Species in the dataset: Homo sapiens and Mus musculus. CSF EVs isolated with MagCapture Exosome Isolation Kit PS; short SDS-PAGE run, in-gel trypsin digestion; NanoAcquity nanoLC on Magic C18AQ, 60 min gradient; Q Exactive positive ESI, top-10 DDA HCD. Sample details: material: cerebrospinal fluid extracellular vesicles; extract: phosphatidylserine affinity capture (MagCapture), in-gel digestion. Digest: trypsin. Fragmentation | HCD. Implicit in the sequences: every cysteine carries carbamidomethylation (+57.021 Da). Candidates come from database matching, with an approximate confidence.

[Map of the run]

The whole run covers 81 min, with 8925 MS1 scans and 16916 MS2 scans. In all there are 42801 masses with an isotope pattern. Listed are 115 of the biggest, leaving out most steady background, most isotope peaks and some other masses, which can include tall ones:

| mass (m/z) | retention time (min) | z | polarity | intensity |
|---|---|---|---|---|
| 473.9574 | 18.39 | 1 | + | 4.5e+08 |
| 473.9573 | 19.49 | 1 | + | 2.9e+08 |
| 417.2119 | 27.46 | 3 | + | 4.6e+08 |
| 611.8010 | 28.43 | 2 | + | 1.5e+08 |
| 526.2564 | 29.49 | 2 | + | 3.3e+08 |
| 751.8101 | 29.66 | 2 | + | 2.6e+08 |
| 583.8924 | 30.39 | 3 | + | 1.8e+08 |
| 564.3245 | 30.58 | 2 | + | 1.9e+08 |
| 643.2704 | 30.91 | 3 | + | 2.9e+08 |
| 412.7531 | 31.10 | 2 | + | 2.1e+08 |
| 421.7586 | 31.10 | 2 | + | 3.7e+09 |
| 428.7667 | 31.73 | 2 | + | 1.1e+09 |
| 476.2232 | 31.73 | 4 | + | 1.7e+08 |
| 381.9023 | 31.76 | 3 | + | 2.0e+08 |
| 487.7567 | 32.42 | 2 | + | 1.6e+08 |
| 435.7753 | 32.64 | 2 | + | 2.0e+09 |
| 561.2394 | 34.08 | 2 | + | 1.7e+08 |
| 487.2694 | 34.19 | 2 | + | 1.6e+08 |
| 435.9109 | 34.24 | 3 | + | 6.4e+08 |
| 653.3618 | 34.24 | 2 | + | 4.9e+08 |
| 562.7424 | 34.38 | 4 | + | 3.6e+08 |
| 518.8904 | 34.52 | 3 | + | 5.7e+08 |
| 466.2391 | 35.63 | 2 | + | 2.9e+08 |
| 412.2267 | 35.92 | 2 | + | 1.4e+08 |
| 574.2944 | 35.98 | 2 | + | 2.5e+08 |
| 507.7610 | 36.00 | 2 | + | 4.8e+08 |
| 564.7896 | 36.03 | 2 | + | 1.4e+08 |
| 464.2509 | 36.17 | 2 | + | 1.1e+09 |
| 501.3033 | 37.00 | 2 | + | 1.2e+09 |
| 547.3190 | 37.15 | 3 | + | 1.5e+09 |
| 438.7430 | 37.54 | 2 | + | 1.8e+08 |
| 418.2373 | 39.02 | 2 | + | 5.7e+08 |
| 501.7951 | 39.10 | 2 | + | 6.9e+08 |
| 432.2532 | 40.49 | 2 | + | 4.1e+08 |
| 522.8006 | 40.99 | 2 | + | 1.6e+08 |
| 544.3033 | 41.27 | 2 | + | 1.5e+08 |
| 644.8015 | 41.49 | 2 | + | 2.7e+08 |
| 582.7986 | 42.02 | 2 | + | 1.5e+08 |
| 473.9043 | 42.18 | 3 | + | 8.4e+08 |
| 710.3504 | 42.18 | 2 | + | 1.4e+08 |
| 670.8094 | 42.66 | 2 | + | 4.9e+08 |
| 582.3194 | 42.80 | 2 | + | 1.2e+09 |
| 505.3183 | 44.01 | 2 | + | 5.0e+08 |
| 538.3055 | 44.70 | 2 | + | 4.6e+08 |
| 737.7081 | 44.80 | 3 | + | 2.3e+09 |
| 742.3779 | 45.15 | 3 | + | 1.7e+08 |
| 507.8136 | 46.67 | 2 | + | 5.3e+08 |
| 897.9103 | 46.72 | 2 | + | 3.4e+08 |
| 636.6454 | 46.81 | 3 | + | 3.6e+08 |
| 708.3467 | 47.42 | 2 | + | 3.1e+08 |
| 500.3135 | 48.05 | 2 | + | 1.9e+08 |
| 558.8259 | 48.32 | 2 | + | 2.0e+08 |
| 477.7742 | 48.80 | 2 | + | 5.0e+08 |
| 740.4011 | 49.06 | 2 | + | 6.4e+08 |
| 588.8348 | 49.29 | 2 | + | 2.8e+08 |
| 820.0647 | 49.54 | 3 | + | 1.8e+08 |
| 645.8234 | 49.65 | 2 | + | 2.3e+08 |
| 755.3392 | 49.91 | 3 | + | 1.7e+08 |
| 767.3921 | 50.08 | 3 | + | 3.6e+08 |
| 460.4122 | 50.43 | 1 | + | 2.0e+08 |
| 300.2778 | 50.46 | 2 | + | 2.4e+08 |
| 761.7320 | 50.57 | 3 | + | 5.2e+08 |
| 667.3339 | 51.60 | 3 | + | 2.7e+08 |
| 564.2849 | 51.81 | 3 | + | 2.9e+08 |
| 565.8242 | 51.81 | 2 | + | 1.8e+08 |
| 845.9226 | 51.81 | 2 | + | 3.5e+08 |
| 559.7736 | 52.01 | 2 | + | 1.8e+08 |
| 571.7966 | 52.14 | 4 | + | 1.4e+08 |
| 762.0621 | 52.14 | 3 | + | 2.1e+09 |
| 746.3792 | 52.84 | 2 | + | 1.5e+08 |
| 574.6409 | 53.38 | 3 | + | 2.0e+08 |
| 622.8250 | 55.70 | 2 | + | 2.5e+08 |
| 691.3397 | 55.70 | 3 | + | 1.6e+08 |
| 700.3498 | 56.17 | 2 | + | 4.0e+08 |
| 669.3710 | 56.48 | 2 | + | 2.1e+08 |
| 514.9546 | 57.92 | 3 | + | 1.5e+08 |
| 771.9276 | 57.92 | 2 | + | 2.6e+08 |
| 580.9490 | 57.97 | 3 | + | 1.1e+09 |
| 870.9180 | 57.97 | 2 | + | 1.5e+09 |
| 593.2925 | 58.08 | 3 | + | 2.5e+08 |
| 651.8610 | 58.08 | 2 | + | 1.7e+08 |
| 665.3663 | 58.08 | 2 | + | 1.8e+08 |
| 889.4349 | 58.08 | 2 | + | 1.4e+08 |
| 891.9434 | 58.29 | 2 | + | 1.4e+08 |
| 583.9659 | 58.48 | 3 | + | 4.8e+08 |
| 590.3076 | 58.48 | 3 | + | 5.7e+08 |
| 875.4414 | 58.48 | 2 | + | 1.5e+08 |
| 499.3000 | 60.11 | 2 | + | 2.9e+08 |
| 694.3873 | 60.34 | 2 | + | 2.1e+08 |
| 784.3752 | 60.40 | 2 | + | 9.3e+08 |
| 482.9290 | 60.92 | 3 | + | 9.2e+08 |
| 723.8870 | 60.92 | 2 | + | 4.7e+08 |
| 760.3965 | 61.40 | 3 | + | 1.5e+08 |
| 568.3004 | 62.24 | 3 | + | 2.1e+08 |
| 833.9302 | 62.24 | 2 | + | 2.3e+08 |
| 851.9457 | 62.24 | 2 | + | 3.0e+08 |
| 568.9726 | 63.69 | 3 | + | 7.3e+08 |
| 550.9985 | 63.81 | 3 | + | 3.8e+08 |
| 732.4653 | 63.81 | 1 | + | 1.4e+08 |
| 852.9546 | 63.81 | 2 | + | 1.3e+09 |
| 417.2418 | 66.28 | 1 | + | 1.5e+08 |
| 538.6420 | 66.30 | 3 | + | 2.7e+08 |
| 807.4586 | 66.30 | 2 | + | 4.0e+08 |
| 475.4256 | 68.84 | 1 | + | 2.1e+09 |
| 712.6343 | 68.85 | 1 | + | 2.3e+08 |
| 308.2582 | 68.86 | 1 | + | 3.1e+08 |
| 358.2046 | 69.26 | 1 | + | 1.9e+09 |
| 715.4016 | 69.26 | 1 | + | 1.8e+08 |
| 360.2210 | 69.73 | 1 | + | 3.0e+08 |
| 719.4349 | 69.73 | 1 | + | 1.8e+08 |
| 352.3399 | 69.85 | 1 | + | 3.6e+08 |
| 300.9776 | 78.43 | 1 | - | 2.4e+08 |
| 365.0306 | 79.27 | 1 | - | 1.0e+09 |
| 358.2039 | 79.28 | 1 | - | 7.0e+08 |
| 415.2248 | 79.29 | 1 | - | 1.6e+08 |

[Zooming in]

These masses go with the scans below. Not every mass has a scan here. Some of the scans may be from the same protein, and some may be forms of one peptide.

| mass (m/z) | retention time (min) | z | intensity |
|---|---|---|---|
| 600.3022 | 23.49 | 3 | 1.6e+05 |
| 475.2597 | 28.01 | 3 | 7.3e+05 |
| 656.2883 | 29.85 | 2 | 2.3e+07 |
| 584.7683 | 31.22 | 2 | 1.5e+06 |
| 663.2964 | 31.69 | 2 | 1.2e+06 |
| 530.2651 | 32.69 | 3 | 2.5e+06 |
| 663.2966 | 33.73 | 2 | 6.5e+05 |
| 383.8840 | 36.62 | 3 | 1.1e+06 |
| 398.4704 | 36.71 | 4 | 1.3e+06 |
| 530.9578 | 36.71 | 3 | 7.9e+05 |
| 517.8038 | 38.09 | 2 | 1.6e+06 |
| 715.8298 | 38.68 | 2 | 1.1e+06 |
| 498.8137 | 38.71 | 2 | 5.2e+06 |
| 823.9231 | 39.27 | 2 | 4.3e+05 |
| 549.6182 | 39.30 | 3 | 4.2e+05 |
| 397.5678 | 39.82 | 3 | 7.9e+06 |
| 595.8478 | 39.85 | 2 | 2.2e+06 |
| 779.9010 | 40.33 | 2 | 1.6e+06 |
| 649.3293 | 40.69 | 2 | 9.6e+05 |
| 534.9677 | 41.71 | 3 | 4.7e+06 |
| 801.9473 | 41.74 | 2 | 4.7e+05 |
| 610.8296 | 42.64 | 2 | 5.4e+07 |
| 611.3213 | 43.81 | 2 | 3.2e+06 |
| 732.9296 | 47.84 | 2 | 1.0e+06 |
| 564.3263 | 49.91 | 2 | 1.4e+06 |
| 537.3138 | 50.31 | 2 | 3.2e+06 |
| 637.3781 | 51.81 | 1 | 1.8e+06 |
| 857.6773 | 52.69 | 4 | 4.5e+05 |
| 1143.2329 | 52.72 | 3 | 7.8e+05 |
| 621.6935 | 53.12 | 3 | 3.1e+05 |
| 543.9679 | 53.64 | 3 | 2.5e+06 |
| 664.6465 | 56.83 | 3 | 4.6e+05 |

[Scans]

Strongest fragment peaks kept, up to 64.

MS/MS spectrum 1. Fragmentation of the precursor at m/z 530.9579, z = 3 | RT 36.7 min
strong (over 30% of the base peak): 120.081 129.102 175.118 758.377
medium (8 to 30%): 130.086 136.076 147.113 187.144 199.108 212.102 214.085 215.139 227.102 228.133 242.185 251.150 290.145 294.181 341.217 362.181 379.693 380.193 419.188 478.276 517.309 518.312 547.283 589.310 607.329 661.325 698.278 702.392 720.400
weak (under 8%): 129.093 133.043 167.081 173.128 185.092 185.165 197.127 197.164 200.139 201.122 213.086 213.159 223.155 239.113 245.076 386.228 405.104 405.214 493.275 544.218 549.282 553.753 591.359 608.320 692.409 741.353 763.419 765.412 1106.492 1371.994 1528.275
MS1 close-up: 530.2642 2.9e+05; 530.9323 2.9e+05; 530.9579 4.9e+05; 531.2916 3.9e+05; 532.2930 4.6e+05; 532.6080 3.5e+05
Labelled peaks: 175.118 y1 | 200.139 IN-CO internal | 212.102 PN internal | 215.139 a2 | 223.155 LH-CO internal | 228.133 IN internal | 245.076 Q[Deamidated]D internal | 251.150 LH internal | 290.145 y2 | 341.217 INL internal | 362.181 b3-H2O | 379.693 y6 2+ | 380.193 b3 | 419.188 y3 | 478.276 LHIN internal | 493.275 b4 | 547.283 y4 | 589.310 b5-H2O | 661.325 y5 | 692.409 a6 | 702.392 b6-H2O | 720.400 b6 | 741.353 y6-NH3 | 758.377 y6
Top hit: ELHINLIPNKQ[Deamidated]DR 99%
Source protein: Heat shock protein HSP 90-alpha (HSP90AA1, P07900)

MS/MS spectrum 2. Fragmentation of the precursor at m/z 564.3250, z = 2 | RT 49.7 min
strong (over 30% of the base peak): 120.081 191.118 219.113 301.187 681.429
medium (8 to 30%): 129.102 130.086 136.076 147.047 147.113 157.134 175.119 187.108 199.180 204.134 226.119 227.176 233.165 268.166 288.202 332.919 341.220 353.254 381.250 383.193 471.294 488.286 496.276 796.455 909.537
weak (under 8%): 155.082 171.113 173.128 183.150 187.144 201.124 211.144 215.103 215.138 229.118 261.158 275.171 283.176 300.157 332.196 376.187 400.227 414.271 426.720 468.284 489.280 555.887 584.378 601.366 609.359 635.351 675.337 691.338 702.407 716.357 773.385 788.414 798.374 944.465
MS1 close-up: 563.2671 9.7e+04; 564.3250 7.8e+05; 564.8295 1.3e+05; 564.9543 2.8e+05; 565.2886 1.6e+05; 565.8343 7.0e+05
Labelled peaks: 120.081 imm(F) | 129.102 y1-H2O | 130.086 y1-NH3 | 147.113 y1 | 155.082 PG internal | 171.113 LG internal | 183.150 PL-CO internal | 187.108 y2-NH3 | 191.118 a2 | 201.124 ID-CO internal | 204.134 y2 | 211.144 PL internal | 219.113 b2 | 229.118 ID internal | 233.165 FI-CO internal | 261.158 FI internal | 268.166 PLG internal | 283.176 y3-H2O | 301.187 y3 | 332.196 b3 | 341.220 y7 2+ | 376.187 FID internal | 381.250 PLGL internal | 383.193 DPLG internal | 414.271 y4 | 471.294 y5 | 584.378 y6 | 681.429 y7 | 796.455 y8 | 909.537 y9
Top hit: AFIDPLGLPGK 99%
Source protein: N-acetylated-alpha-linked acidic dipeptidase 2 (NAALAD2, Q9Y3Q0)

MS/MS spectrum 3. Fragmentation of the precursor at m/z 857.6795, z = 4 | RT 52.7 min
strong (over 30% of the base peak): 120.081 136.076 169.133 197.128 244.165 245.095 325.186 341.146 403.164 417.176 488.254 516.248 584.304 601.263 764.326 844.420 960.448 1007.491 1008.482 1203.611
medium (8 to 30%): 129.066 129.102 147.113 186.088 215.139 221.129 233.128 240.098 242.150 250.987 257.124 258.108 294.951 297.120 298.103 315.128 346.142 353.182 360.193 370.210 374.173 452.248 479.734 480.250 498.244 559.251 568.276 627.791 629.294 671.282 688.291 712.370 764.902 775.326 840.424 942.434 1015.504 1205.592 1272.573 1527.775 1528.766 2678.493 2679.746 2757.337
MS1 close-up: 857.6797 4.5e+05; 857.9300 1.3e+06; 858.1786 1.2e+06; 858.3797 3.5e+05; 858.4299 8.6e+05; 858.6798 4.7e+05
Labelled peaks: 120.081 imm(F) | 129.102 y1-H2O | 136.076 imm(Y) | 147.113 y1 | 240.098 b2-NH3 | 244.165 y2 | 257.124 b2 | 297.120 EGQ-H2O internal | 315.128 EGQ internal | 325.186 PVQ internal | 341.146 PQD internal | 346.142 PM[Oxidation]T internal | 353.182 b3-NH3 | 360.193 PVY internal | 370.210 b3 | 374.173 PFE internal | 403.164 PM[Oxidation]TG internal | 480.250 b4-H2O | 488.254 QPVY internal | 516.248 PM[Oxidation]TGI internal | 559.251 PFEGQ internal | 568.276 b5-NH3 | 584.304 y5 | 601.263 PYPQD internal | 688.291 PFEGQE internal | 844.420 y7 | 1007.491 y8 | 1203.611 y10 | 1272.573 b11 | 1527.775 y13 | 1528.766 y13 iso1
Top hit: QQLQSPFEGQEIPM[Oxidation]TGIPVQPVYPYPQDPK 90%
Source protein: Protein shisa-4 (SHISA4, Q96DD7)

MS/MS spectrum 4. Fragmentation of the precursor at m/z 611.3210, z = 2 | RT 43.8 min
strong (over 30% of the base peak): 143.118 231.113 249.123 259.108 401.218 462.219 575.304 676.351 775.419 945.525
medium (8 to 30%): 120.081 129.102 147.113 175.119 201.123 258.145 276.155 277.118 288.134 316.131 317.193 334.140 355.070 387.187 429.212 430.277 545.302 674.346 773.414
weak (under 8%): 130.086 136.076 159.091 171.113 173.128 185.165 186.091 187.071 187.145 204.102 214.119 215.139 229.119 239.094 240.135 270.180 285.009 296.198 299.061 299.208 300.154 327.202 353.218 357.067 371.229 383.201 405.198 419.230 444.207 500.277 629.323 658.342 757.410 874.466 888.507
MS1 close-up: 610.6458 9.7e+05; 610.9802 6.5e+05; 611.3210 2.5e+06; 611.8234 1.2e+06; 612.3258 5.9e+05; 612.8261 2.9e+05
Labelled peaks: 120.081 imm(F) | 129.102 y1-H2O | 130.086 y1-NH3 | 143.118 GI-CO internal | 147.113 y1 | 171.113 GI internal | 173.128 VT-CO internal | 187.071 GE internal | 187.145 TI-CO internal | 201.123 VT internal | 215.139 TI internal | 249.123 a2 | 258.145 y2-H2O | 259.108 b2-H2O | 270.180 GIV internal | 276.155 y2 | 277.118 b2 | 300.154 IGE internal | 316.131 b3-H2O | 334.140 b3 | 371.229 GIVT internal | 387.187 y3-H2O | 405.198 y3 | 429.212 b4-H2O | 444.207 y4-H2O | 462.219 y4 | 575.304 y5 | 629.323 b6-H2O | 658.342 y6-H2O | 676.351 y6 | 757.410 y7-H2O | 775.419 y7 | 888.507 y8 | 945.525 y9
Top hit: Q[Deamidated]FGIVTIGEEK 99%
Source protein: Neuronal membrane glycoprotein M6-a (GPM6A, P51674)

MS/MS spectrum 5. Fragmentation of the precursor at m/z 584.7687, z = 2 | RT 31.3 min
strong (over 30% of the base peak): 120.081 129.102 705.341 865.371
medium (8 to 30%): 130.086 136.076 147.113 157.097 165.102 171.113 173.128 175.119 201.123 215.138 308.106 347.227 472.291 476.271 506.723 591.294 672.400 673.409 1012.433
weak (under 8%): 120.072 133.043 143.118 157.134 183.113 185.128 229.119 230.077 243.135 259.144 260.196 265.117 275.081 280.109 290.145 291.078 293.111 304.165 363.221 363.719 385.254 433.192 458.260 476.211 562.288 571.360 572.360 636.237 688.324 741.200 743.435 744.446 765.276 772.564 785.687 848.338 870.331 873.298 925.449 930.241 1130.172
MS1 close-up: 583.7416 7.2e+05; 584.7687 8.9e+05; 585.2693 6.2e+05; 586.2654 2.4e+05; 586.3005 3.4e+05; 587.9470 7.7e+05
Labelled peaks: 120.081 imm(F) | 129.102 a2 | 130.086 y1-NH3 | 133.043 imm(C(cam)) | 147.113 y1 | 157.097 b2 | 173.128 SI-CO internal | 183.113 SI-H2O internal | 201.123 SI internal | 230.077 ND internal | 260.196 y2 | 275.081 CN internal | 280.109 FC-CO internal | 304.165 b3 | 308.106 FC internal | 347.227 y3 | 433.192 y7 2+ | 458.260 y4-H2O | 476.271 y4 | 506.723 y8 2+ | 591.294 y5 | 705.341 y6 | 848.338 y7-NH3 | 865.371 y7 | 1012.433 y8
Top hit: GVFCNDESIK 99%
Source protein: Phospholipid phosphatase 1 (PLPP1, O14494)

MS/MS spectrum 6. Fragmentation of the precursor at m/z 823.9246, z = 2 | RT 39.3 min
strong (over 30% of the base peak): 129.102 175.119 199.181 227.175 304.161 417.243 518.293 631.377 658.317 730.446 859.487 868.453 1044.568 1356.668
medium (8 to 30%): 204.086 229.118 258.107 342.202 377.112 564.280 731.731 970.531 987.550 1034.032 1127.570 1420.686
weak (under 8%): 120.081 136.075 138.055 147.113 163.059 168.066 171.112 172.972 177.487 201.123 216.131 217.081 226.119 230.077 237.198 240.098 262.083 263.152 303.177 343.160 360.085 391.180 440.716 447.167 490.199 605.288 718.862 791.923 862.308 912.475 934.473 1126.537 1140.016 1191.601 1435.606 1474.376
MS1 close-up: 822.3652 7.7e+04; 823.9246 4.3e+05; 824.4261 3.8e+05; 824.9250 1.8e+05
Labelled peaks: 175.119 y1 | 199.181 a2 | 201.123 ID-CO internal | 227.175 b2 | 229.118 ID internal | 230.077 DN internal | 240.098 QE-H2O internal | 258.107 QE internal | 262.083 NM[Oxidation] internal | 304.161 y2 | 342.202 b3 | 343.160 IDN internal | 377.112 DNM[Oxidation] internal | 417.243 y3 | 447.167 NM[Oxidation]GQ internal | 490.199 IDNM[Oxidation] internal | 518.293 y4 | 631.377 y5 | 730.446 y6 | 791.923 parent-CH4SO 2+ | 859.487 y7 | 987.550 y8 | 1044.568 y9 | 1191.601 y10 | 1356.668 y12-CH4SO
Top hit: IIDNM[Oxidation]GQEVITLER 99%
Source protein: Phospholipid scramblase 1 (PLSCR1, O15162)

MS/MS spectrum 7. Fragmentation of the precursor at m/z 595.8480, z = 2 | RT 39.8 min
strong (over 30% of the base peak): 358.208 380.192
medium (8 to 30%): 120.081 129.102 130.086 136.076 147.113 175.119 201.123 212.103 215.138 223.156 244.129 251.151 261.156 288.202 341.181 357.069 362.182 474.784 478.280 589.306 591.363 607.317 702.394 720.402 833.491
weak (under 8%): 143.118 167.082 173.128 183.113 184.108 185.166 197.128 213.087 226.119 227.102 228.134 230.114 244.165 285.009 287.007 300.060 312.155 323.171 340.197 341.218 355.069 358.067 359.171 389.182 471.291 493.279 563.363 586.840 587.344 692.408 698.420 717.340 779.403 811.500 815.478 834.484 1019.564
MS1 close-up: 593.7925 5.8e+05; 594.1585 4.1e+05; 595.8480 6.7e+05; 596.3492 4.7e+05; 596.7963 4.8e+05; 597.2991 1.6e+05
Relative to scan 1, the neutral mass is about 400.17 Da lighter. Shared peaks include that scan's b3, b4 and b6. Moved by the same mass: that scan's y4 to 147.113 (y1 here), y5 to 261.156 (y2 here), y6 to 358.208 (y3 here).
Labelled peaks: 129.102 y1-H2O | 130.086 y1-NH3 | 147.113 y1 | 184.108 PN-CO internal | 212.103 PN internal | 215.138 a2 | 223.156 LH-CO internal | 228.134 IN internal | 244.129 y2-NH3 | 251.151 LH internal | 261.156 y2 | 340.197 y3-H2O | 341.181 y3-NH3 | 341.218 INL internal | 358.208 y3 | 362.182 b3-H2O | 380.192 b3 | 471.291 y4 | 474.784 y8 2+ | 478.280 LHIN internal | 493.279 b4 | 586.840 parent-H2O 2+ | 589.306 b5-H2O | 607.317 b5 | 692.408 a6 | 698.420 y6 | 702.394 b6-H2O | 720.402 b6 | 811.500 y7 | 815.478 b7-H2O | 833.491 b7
Top hit: ELHINLIPNK 99%
Source protein: Heat shock protein HSP 90-alpha (HSP90AA1, P07900) (or a close relative)

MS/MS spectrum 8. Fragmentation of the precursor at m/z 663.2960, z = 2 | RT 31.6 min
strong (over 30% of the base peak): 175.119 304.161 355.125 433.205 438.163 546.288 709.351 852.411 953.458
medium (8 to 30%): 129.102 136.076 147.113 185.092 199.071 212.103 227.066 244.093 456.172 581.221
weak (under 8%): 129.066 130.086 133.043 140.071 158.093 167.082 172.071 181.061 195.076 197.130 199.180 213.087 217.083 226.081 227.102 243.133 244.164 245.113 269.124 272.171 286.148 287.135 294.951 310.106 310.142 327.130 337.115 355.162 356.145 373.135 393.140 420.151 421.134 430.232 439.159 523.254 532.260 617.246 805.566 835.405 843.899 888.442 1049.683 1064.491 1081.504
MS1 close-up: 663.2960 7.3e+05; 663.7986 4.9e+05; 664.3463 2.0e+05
Labelled peaks: 136.076 imm(Y) | 158.093 y1-NH3 | 175.119 y1 | 217.083 a2 | 227.066 b2-H2O | 227.102 TE[Methyl]-H2O internal | 243.133 LE internal | 244.093 DQ internal | 245.113 TE[Methyl] internal | 286.148 y2-H2O | 287.135 y2-NH3 | 304.161 y2 | 355.125 b3-H2O | 373.135 b3 | 433.205 y3 | 456.172 b4-H2O | 532.260 y8-H2O 2+ | 546.288 y4 | 617.246 b5 | 709.351 y5 | 852.411 y6 | 953.458 y7 | 1064.491 y8-NH3
Top hit: EDQTE[Methyl]YLEER 90%
Source protein: Heat shock protein HSP 90-alpha (HSP90AA1, P07900) (or a close relative)

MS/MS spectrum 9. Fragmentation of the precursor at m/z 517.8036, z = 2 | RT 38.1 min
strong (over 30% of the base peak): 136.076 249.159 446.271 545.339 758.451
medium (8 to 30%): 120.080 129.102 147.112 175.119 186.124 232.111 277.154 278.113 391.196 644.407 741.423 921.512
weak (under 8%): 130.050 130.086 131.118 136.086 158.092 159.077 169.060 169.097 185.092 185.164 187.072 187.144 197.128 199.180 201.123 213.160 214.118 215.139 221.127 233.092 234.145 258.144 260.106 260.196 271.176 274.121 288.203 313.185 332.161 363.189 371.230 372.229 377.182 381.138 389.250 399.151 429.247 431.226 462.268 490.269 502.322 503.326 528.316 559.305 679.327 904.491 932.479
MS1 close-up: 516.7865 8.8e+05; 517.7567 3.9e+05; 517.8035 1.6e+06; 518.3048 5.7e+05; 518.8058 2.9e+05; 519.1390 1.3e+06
Labelled peaks: 136.076 imm(Y) | 158.092 y1-NH3 | 159.077 GT internal | 175.119 y1 | 186.124 NV-CO internal | 187.144 TI-CO internal | 197.128 TI-H2O internal | 214.118 NV internal | 215.139 TI internal | 249.159 a2 | 258.144 VGT internal | 271.176 y2-NH3 | 277.154 b2 | 278.113 YN internal | 288.203 y2 | 313.185 NVV internal | 371.230 VGTI internal | 377.182 YNV internal | 389.250 y3 | 391.196 b3 | 429.247 y4-NH3 | 446.271 y4 | 462.268 a4 | 490.269 b4 | 528.316 y5-NH3 | 545.339 y5 | 644.407 y6 | 741.423 y7-NH3 | 758.451 y7 | 904.491 y8-NH3 | 921.512 y8
Top hit: IYNVVGTIR 99%
Source protein: N-acetylated-alpha-linked acidic dipeptidase 2 (NAALAD2, Q9Y3Q0)

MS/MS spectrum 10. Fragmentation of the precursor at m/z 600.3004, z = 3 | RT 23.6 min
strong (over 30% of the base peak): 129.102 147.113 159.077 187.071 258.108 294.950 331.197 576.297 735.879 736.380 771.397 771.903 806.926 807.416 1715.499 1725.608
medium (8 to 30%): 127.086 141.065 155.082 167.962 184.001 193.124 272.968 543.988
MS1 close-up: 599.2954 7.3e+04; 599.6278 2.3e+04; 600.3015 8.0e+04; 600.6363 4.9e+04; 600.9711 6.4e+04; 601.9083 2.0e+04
Labelled peaks: 127.086 PG-CO internal | 129.102 y1-H2O | 147.113 y1 | 155.082 PG internal | 159.077 a2 | 187.071 b2 | 258.108 b3 | 331.197 y3 | 576.297 y6 | 735.879 y15 2+ | 736.380 y15 2+ iso1 | 771.397 y16 2+ | 771.903 y16 2+ iso1
Top hit: GEAAAE[Methyl]RPGEAAVASSPSK 20% or GEAAAERPGE[Methyl]AAVASSPSK 20%
Too few site-determining ions to place the modification firmly.
Source protein: Myristoylated alanine-rich C-kinase substrate (MARCKS, P29966), if the peptide is right

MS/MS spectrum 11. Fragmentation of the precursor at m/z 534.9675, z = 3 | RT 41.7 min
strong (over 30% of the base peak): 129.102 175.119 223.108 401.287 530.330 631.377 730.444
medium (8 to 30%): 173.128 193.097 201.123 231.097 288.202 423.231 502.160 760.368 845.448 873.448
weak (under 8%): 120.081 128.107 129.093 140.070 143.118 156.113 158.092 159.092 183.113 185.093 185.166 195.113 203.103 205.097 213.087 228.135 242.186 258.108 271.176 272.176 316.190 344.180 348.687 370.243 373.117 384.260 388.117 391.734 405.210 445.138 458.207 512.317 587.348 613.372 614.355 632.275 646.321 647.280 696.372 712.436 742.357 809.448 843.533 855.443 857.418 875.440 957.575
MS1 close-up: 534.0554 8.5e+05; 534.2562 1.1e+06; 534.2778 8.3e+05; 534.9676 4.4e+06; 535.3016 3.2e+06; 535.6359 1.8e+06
Labelled peaks: 158.092 y1-NH3 | 173.128 VT-CO internal | 175.119 y1 | 183.113 VT-H2O internal | 201.123 VT internal | 203.103 TE-CO internal | 213.087 TE-H2O internal | 228.135 GGI internal | 231.097 TE internal | 242.186 b2 | 258.108 QE internal | 271.176 y2-NH3 | 288.202 y2 | 316.190 y5 2+ | 344.180 TEL internal | 370.243 b3 | 384.260 y3-NH3 | 401.287 y3 | 512.317 y4-H2O | 530.330 y4 | 613.372 y5-H2O | 614.355 y5-NH3 | 631.377 y5 | 646.321 b5 | 712.436 y6-H2O | 730.444 y6 | 742.357 b7-H2O | 760.368 b7 | 809.448 b8-CH4SO | 843.533 y7 | 855.443 b8-H2O | 873.448 b8 | 957.575 y9
Top hit: LKQEM[Oxidation]GGIVTELIR 98%
Source protein: CD82 antigen (CD82, P27701)

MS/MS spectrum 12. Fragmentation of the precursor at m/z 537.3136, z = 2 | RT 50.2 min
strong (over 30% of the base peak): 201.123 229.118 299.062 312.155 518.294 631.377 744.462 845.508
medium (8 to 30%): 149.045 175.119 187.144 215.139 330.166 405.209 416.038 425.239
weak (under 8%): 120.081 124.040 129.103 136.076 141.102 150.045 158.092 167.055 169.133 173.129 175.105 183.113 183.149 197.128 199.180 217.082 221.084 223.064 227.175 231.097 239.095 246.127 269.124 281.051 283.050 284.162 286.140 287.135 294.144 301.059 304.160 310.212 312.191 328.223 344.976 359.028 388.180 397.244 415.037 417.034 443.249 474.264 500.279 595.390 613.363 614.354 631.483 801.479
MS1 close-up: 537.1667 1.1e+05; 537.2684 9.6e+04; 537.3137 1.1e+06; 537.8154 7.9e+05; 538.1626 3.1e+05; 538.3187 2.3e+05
Labelled peaks: 158.092 y1-NH3 | 175.119 y1 | 187.144 LT-CO internal | 197.128 LT-H2O internal | 199.180 LL-CO internal | 201.123 a2 | 215.139 LT internal | 227.175 LL internal | 229.118 b2 | 231.097 TE internal | 287.135 y2-NH3 | 304.160 y2 | 310.212 LTL-H2O internal | 312.155 b3-H2O | 328.223 LTL internal | 330.166 b3 | 388.180 y3-NH3 | 405.209 y3 | 425.239 b4-H2O | 443.249 b4 | 500.279 y4-H2O | 518.294 y4 | 613.363 y5-H2O | 614.354 y5-NH3 | 631.377 y5 | 744.462 y6 | 845.508 y7
Top hit: DLTLLITER 99%
Source protein: Protein shisa-4 (SHISA4, Q96DD7)

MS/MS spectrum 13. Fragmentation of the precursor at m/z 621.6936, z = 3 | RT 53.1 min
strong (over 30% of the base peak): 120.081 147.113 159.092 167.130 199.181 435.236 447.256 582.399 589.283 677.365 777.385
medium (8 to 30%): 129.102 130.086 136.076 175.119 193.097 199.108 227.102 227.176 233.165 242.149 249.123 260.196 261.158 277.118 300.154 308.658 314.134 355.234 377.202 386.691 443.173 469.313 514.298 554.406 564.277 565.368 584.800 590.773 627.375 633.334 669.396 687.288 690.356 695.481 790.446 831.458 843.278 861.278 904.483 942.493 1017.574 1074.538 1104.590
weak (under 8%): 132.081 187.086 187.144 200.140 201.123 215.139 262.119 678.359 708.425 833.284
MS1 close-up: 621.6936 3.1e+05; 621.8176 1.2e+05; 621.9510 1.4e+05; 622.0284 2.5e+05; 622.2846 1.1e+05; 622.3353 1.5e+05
Labelled peaks: 120.081 imm(F) | 129.102 y1-H2O | 130.086 y1-NH3 | 147.113 y1 | 187.144 y3 2+ | 260.196 y2 | 314.134 PES internal | 355.234 LQI internal | 469.313 b4 | 554.406 a5 | 565.368 b5-NH3 | 582.399 b5 | 584.800 y10 2+ | 695.481 b6 | 708.425 y6 | 942.493 y8 | 1104.590 y10-CH4SO
Top hit: KVLQIIPESM[Oxidation]FTSLLK 99%
Source protein: WASH complex subunit 5 (WASHC5, Q12768)

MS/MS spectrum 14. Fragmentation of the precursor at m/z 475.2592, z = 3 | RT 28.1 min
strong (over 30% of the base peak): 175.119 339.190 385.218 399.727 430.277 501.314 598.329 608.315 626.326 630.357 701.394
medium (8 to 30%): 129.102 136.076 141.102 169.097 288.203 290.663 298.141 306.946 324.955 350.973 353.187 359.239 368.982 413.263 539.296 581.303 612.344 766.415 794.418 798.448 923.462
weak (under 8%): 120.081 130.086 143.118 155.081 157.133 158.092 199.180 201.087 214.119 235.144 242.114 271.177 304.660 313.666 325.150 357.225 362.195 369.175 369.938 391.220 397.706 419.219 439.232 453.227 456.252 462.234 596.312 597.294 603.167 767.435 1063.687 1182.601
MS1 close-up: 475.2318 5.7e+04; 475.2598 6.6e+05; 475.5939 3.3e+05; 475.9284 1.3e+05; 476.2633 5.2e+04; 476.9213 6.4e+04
Labelled peaks: 120.081 b2-NH3 2+ | 141.102 PA-CO internal | 155.081 PG internal | 158.092 y1-NH3 | 169.097 PA internal | 175.119 y1 | 201.087 AE internal | 214.119 AAA internal | 242.114 PGS internal | 271.177 y2-NH3 | 288.203 y2 | 298.141 PAE internal | 304.660 b6-H2O 2+ | 313.666 b6 2+ | 353.187 b7-H2O 2+ | 357.225 a3 | 359.239 y3 | 362.195 b7 2+ | 369.175 PAEA internal | 385.218 b3 | 391.220 y8-NH3 2+ | 397.706 b8 2+ | 399.727 y8 2+ | 430.277 y4 | 453.227 b9-H2O 2+ | 462.234 b9 2+ | 501.314 y5 | 539.296 b5 | 598.329 a6 | 608.315 b6-H2O | 612.344 y6-H2O | 626.326 b6 | 630.357 y6 | 701.394 y7 | 766.415 a8 | 794.418 b8 | 798.448 y8 | 923.462 b9
Top hit: RVEPGSPAEAAALR 99%
Source protein: Na(+)/H(+) exchange regulatory cofactor NHE-RF2 (NHERF2, Q15599)

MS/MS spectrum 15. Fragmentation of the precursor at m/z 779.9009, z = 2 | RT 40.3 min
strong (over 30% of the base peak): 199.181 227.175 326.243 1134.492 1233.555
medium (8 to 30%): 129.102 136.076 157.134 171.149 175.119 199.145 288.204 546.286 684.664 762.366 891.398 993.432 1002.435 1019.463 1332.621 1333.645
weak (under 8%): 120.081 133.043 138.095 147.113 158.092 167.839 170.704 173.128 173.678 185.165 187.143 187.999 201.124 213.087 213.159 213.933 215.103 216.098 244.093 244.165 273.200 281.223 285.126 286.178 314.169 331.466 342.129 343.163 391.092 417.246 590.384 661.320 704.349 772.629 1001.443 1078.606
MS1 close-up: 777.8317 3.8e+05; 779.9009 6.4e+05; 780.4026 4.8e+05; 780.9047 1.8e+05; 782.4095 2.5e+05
Labelled peaks: 158.092 y1-NH3 | 171.149 VV-CO internal | 175.119 y1 | 185.165 LV-CO internal | 199.145 VV internal | 199.181 a2 | 213.159 LV internal | 215.103 VD internal | 216.098 DQ-CO internal | 227.175 b2 | 244.093 DQ internal | 288.204 y2 | 314.169 VVD internal | 326.243 b3 | 343.163 VDQ internal | 417.246 y3 | 546.286 y4 | 661.320 y5 | 762.366 y6 | 891.398 y7 | 1001.443 y8-H2O | 1002.435 y8-NH3 | 1019.463 y8 | 1134.492 y9 | 1233.555 y10 | 1332.621 y11
Top hit: LLVVDQETDEELR 99%
Source protein: Na(+)/H(+) exchange regulatory cofactor NHE-RF2 (NHERF2, Q15599)

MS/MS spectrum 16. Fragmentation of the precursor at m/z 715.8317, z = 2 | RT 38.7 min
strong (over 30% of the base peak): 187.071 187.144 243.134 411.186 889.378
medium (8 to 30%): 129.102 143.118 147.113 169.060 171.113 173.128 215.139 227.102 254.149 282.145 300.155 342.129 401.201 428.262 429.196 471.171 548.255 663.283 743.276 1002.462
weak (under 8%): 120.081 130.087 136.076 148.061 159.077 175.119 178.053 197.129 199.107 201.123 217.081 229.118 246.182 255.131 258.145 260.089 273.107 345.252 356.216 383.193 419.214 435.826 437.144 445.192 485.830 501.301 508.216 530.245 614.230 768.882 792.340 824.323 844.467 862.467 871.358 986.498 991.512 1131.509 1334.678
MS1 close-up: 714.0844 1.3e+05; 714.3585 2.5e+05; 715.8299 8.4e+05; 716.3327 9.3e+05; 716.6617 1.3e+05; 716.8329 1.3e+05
Labelled peaks: 129.102 y1-H2O | 130.087 y1-NH3 | 143.118 GL-CO internal | 147.113 y1 | 159.077 a2 | 169.060 b2-H2O | 171.113 GL internal | 187.071 b2 | 199.107 PE-CO internal | 215.139 LE-CO internal | 227.102 PE internal | 243.134 LE internal | 258.145 y2-H2O | 273.107 EE[Methyl] internal | 282.145 b3-H2O | 300.155 b3 | 342.129 PED internal | 356.216 LEL internal | 401.201 y3-H2O | 411.186 b4-H2O | 419.214 y3 | 429.196 b4 | 445.192 y7 2+ | 471.171 PEDE internal | 530.245 y4-H2O | 548.255 y4 | 614.230 PEDEE[Methyl] internal | 663.283 y5 | 743.276 PEDEE[Methyl]E internal | 889.378 y7 | 1002.462 y8 | 1131.509 y9
Top hit: EGLELPEDEE[Methyl]EK 85%
Source protein: Heat shock protein HSP 90-alpha (HSP90AA1, P07900) (or a close relative)

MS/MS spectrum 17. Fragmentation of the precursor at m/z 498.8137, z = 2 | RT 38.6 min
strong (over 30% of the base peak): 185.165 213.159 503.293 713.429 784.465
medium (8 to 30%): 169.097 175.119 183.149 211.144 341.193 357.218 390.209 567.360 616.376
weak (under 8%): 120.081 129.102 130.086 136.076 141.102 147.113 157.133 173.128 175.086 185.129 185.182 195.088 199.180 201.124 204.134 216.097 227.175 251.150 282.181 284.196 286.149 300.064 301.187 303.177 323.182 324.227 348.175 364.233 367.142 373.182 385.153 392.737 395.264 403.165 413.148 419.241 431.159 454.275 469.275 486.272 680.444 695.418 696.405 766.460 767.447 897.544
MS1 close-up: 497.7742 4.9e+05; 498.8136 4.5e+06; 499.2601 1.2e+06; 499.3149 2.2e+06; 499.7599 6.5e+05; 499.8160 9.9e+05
Labelled peaks: 141.102 AP-CO internal | 157.133 IA-CO internal | 169.097 AP internal | 173.128 LS-CO internal | 175.119 y1 | 183.149 PL-CO internal | 185.129 IA internal | 185.165 a2 | 199.180 LL-CO internal | 201.124 LS internal | 211.144 PL internal | 213.159 b2 | 216.097 SQ internal | 227.175 LL internal | 282.181 IAP internal | 284.196 b3 | 286.149 y2-NH3 | 303.177 y2 | 324.227 PLL internal | 357.218 y6 2+ | 373.182 y3-NH3 | 390.209 y3 | 392.737 y7 2+ | 395.264 IAPL internal | 503.293 y4 | 616.376 y5 | 695.418 y6-H2O | 696.405 y6-NH3 | 713.429 y6 | 766.460 y7-H2O | 767.447 y7-NH3 | 784.465 y7 | 897.544 y8
Top hit: VIAPLLSQR 99%
Source protein: Inward rectifier potassium channel 13 (KCNJ13, O60928)

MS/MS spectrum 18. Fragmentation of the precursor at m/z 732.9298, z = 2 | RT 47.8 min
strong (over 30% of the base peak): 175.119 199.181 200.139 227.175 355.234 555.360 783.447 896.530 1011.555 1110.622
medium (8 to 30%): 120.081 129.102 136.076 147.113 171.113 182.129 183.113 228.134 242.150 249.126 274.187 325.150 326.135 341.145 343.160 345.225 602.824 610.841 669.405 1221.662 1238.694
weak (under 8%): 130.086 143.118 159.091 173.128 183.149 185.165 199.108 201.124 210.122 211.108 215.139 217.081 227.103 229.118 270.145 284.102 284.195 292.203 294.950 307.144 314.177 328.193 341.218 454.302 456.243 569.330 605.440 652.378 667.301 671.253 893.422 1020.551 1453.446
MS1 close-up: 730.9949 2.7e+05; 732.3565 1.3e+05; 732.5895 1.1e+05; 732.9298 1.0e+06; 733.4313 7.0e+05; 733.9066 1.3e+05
Labelled peaks: 143.118 AV-CO internal | 171.113 AV internal | 175.119 y1 | 199.181 a2 | 200.139 QV-CO internal | 201.124 DL-CO internal | 227.175 b2 | 228.134 QV internal | 229.118 DL internal | 242.150 IQ internal | 274.187 y2 | 284.195 IAV internal | 341.218 IQV internal | 343.160 QVD internal | 345.225 y3 | 355.234 b3 | 454.302 b4 | 456.243 IQVD internal | 555.360 y5 | 569.330 b5 | 610.841 y11-H2O 2+ | 652.378 y6-NH3 | 669.405 y6 | 783.447 y7 | 896.530 y8 | 1011.555 y9 | 1110.622 y10 | 1221.662 y11-NH3 | 1238.694 y11
Top hit: LIQVDLNNPIAVR 99%
Source protein: N-acetylated-alpha-linked acidic dipeptidase 2 (NAALAD2, Q9Y3Q0)

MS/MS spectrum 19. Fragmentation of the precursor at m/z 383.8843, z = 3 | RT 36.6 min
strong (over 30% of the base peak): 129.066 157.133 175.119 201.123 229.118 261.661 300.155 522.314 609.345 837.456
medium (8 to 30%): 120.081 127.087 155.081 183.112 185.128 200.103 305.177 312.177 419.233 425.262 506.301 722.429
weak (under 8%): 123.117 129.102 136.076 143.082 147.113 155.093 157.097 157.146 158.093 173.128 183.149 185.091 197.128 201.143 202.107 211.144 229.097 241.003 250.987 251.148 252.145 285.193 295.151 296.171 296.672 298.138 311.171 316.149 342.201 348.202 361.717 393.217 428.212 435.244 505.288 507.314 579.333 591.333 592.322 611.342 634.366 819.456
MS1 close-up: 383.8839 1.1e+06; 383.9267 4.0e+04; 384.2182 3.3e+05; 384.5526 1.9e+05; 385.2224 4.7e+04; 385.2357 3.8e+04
Labelled peaks: 129.066 b2 | 143.082 AA internal | 157.097 SP-CO internal | 157.133 AL-CO internal | 158.093 y1-NH3 | 173.128 LS-CO internal | 175.119 y1 | 183.112 LS-H2O internal | 183.149 PL-CO internal | 185.091 SP internal | 185.128 AL internal | 200.103 b3 | 201.123 LS internal | 211.144 PL internal | 229.118 LD internal | 251.148 LH internal | 261.661 y4 2+ | 295.151 y2-NH3 | 296.171 y5-H2O 2+ | 298.138 DLS-H2O internal | 300.155 ALD internal | 305.177 y5 2+ | 312.177 y2 | 316.149 DLS internal | 342.201 LDL internal | 348.202 PLH internal | 361.717 y6 2+ | 419.233 y7 2+ | 425.262 y3 | 428.212 b5 | 505.288 y4-NH3 | 522.314 y4 | 591.333 y5-H2O | 592.322 y5-NH3 | 609.345 y5 | 722.429 y6 | 837.456 y7
Top hit: GAALDLSPLHR 99%
Source protein: Receptor for retinol uptake STRA6 (STRA6, Q9BX79)

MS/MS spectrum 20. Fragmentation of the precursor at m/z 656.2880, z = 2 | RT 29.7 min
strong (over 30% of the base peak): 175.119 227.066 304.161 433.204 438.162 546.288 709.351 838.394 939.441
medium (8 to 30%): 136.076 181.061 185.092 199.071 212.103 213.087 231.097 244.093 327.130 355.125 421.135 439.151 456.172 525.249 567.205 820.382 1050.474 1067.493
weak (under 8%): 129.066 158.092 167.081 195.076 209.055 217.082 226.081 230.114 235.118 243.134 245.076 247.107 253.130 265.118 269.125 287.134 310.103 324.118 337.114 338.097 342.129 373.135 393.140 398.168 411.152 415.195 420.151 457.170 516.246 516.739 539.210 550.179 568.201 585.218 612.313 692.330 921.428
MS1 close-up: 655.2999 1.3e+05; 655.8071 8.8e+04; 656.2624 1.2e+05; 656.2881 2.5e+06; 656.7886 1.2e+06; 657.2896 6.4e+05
Relative to scan 8, the neutral mass is about 14.02 Da lighter. Recurring here: scan 8's b3, y1, y2, y3, y4 and y5. Shifted by that mass: that scan's y6 to 838.394, y7 to 939.441.
Labelled peaks: 136.076 imm(Y) | 158.092 y1-NH3 | 175.119 y1 | 212.103 QT-H2O internal | 213.087 TE-H2O internal | 217.082 a2 | 227.066 b2-H2O | 230.114 QT internal | 231.097 TE internal | 243.134 LE internal | 244.093 DQ internal | 245.076 b2 | 287.134 y2-NH3 | 304.161 y2 | 355.125 b3-H2O | 373.135 b3 | 415.195 y3-H2O | 433.204 y3 | 456.172 b4-H2O | 525.249 y8-H2O 2+ | 546.288 y4 | 585.218 b5-H2O | 692.330 y5-NH3 | 709.351 y5 | 820.382 y6-H2O | 838.394 y6 | 921.428 y7-H2O | 939.441 y7 | 1050.474 y8-NH3 | 1067.493 y8
Top hit: EDQTEYLEER 99%
Source protein: Heat shock protein HSP 90-alpha (HSP90AA1, P07900) (or a close relative)

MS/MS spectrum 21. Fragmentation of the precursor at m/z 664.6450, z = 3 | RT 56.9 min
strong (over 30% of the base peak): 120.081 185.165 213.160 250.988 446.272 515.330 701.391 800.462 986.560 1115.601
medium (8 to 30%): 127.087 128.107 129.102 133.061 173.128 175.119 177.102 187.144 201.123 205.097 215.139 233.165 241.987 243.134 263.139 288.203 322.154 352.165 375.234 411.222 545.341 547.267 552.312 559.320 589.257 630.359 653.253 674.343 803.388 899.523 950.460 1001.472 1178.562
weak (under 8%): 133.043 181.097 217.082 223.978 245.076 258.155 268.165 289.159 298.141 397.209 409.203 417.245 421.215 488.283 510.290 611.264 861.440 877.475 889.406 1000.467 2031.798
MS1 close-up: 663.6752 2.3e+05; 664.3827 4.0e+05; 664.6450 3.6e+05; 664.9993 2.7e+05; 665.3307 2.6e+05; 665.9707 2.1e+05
Labelled peaks: 120.081 imm(F) | 175.119 y1 | 177.102 a2 | 205.097 b2 | 258.155 y2-CH4SO | 322.154 y2 | 352.165 b3 | 589.257 y5-CH4SO | 653.253 y5 | 889.406 y8-CH4SO
Top hit: GFFIEPTVFSNVTDDM[Oxidation]R picked at isotope +1 45%
Source protein: Retinal dehydrogenase 2 (ALDH1A2, O94788), if the peptide is right

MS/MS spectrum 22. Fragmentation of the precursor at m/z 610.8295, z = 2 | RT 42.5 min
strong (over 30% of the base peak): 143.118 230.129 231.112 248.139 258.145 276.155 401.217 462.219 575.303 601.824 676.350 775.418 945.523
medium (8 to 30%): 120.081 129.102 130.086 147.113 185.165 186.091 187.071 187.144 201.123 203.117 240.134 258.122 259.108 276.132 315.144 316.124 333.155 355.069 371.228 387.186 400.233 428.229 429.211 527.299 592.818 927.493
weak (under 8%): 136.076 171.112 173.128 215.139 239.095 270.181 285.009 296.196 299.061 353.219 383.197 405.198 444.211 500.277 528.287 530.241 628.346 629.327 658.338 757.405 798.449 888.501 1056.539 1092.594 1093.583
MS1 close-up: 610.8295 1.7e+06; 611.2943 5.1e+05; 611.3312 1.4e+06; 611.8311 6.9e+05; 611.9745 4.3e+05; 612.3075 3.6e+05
Relative to scan 4, the neutral mass is about 0.98 Da lighter. The peaks in common include that scan's y1, y2, y3, y4, y5, y6, y7 and y8. Shifted by that mass: that scan's b2 to 276.132, b3 to 333.155.
Labelled peaks: 120.081 imm(F) | 129.102 y1-H2O | 130.086 y1-NH3 | 143.118 GI-CO internal | 147.113 y1 | 171.112 GI internal | 173.128 VT-CO internal | 187.071 GE internal | 187.144 TI-CO internal | 201.123 VT internal | 215.139 TI internal | 248.139 a2 | 258.122 b2-H2O | 258.145 y2-H2O | 259.108 b2-NH3 | 270.181 GIV internal | 276.132 b2 | 276.155 y2 | 315.144 b3-H2O | 333.155 b3 | 371.228 GIVT internal | 387.186 y3-H2O | 405.198 y3 | 428.229 b4-H2O | 429.211 b4-NH3 | 444.211 y4-H2O | 462.219 y4 | 527.299 b5-H2O | 575.303 y5 | 601.824 parent-H2O 2+ | 628.346 b6-H2O | 629.327 b6-NH3 | 658.338 y6-H2O | 676.350 y6 | 757.405 y7-H2O | 775.418 y7 | 798.449 b8-H2O | 888.501 y8 | 927.493 b9-H2O | 1056.539 b10-H2O | 1092.594 y10
Top hit: QFGIVTIGEEK 99%
Source protein: Neuronal membrane glycoprotein M6-a (GPM6A, P51674)

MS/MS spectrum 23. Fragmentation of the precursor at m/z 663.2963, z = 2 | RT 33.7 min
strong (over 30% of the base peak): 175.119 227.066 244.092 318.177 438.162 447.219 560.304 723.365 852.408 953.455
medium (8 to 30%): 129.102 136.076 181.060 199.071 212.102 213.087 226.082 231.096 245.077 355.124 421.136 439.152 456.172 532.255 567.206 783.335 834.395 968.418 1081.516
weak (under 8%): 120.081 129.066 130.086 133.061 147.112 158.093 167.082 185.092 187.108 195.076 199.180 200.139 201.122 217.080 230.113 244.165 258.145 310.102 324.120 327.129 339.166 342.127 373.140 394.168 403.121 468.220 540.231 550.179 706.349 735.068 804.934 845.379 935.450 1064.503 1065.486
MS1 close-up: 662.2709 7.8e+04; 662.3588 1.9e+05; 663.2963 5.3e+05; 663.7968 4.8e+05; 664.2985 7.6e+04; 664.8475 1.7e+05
Same precursor as scan 8, but 2 min later. A modification may sit on another residue here, which would move the fragments between the two sites. Shared peaks include that scan's y1, y6 and y7.
Labelled peaks: 136.076 imm(Y) | 158.093 y1-NH3 | 175.119 y1 | 212.102 QT-H2O internal | 213.087 TE-H2O internal | 217.080 a2 | 227.066 b2-H2O | 230.113 QT internal | 231.096 TE internal | 244.092 DQ internal | 245.077 b2 | 318.177 y2 | 355.124 b3-H2O | 447.219 y3 | 456.172 b4-H2O | 532.255 y8-H2O 2+ | 560.304 y4 | 723.365 y5 | 834.395 y6-H2O | 852.408 y6 | 935.450 y7-H2O | 953.455 y7 | 1081.516 y8
Top hit: EDQTEYLEE[Methyl]R 85%
Source protein: Heat shock protein HSP 90-alpha (HSP90AA1, P07900) (or a close relative)

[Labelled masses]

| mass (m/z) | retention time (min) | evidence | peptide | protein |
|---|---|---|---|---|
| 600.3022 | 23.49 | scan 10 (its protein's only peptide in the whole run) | GEAAAE[Methyl]RPGEAAVASSPSK (only a guess) | MARCKS, if the peptide is right (rests on one peptide) |
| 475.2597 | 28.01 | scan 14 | RVEPGSPAEAAALR | NHERF2 |
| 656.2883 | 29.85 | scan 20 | EDQTEYLEER | HSP90AA1 (or a close relative) |
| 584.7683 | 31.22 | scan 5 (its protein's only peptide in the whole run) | GVFCNDESIK | PLPP1 (rests on one peptide) |
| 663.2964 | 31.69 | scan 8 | EDQTE[Methyl]YLEER | HSP90AA1 (or a close relative) |
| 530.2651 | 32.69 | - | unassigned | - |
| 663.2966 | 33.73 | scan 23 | EDQTEYLEE[Methyl]R | HSP90AA1 (or a close relative) |
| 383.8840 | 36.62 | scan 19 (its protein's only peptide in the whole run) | GAALDLSPLHR | STRA6 (rests on one peptide) |
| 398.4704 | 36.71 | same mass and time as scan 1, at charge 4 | ELHINLIPNKQ[Deamidated]DR | HSP90AA1 |
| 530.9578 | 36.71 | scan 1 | ELHINLIPNKQ[Deamidated]DR | HSP90AA1 |
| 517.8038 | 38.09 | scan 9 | IYNVVGTIR | NAALAD2 |
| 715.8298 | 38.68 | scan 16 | EGLELPEDEE[Methyl]EK | HSP90AA1 (or a close relative) |
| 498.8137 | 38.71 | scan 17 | VIAPLLSQR | KCNJ13 |
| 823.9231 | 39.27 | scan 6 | IIDNM[Oxidation]GQEVITLER | PLSCR1 |
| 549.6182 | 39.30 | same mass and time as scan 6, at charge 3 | IIDNM[Oxidation]GQEVITLER | PLSCR1 |
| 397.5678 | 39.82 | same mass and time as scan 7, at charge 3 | ELHINLIPNK | HSP90AA1 (or a close relative) |
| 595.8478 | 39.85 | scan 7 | ELHINLIPNK | HSP90AA1 (or a close relative) |
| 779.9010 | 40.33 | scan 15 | LLVVDQETDEELR | NHERF2 |
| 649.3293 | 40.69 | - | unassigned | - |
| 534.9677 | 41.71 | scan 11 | LKQEM[Oxidation]GGIVTELIR | CD82 |
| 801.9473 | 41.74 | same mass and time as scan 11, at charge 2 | LKQEM[Oxidation]GGIVTELIR | CD82 |
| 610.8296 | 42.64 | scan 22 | QFGIVTIGEEK | GPM6A |
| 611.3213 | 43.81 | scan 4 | Q[Deamidated]FGIVTIGEEK | GPM6A |
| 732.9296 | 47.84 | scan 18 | LIQVDLNNPIAVR | NAALAD2 |
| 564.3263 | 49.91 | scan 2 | AFIDPLGLPGK | NAALAD2 |
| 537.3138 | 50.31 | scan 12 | DLTLLITER | SHISA4 |
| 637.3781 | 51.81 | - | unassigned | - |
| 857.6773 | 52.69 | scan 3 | QQLQSPFEGQEIPM[Oxidation]TGIPVQPVYPYPQDPK | SHISA4 |
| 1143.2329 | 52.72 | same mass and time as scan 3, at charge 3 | QQLQSPFEGQEIPM[Oxidation]TGIPVQPVYPYPQDPK | SHISA4 |
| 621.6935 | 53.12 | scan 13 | KVLQIIPESM[Oxidation]FTSLLK | WASHC5 |
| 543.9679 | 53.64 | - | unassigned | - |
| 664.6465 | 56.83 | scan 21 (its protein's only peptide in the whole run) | GFFIEPTVFSNVTDDM[Oxidation]R picked at isotope +1 (only a guess) | ALDH1A2, if the peptide is right (rests on one peptide) |

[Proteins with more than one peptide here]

- Scans 1, 7, 8, 16, 20 and 23: 4 peptides of Heat shock protein HSP 90-alpha (HSP90AA1, P07900). These scans cover residues 75-87, 192-201 and 547-558 of its 732 residues. 3 of the peptides could also come from a close relative.
- Scans 2, 9 and 18: 3 peptides of N-acetylated-alpha-linked acidic dipeptidase 2 (NAALAD2, Q9Y3Q0). These scans cover residues 345-353, 640-652 and 664-674 of its 740 residues.
- Scans 3 and 12: 2 peptides of Protein shisa-4 (SHISA4, Q96DD7). These scans cover residues 65-73 and 119-148 of its 197 residues.
- Scans 14 and 15: 2 peptides of Na(+)/H(+) exchange regulatory cofactor NHE-RF2 (NHERF2, Q15599). These scans cover residues 38-51 and 85-97 of its 337 residues.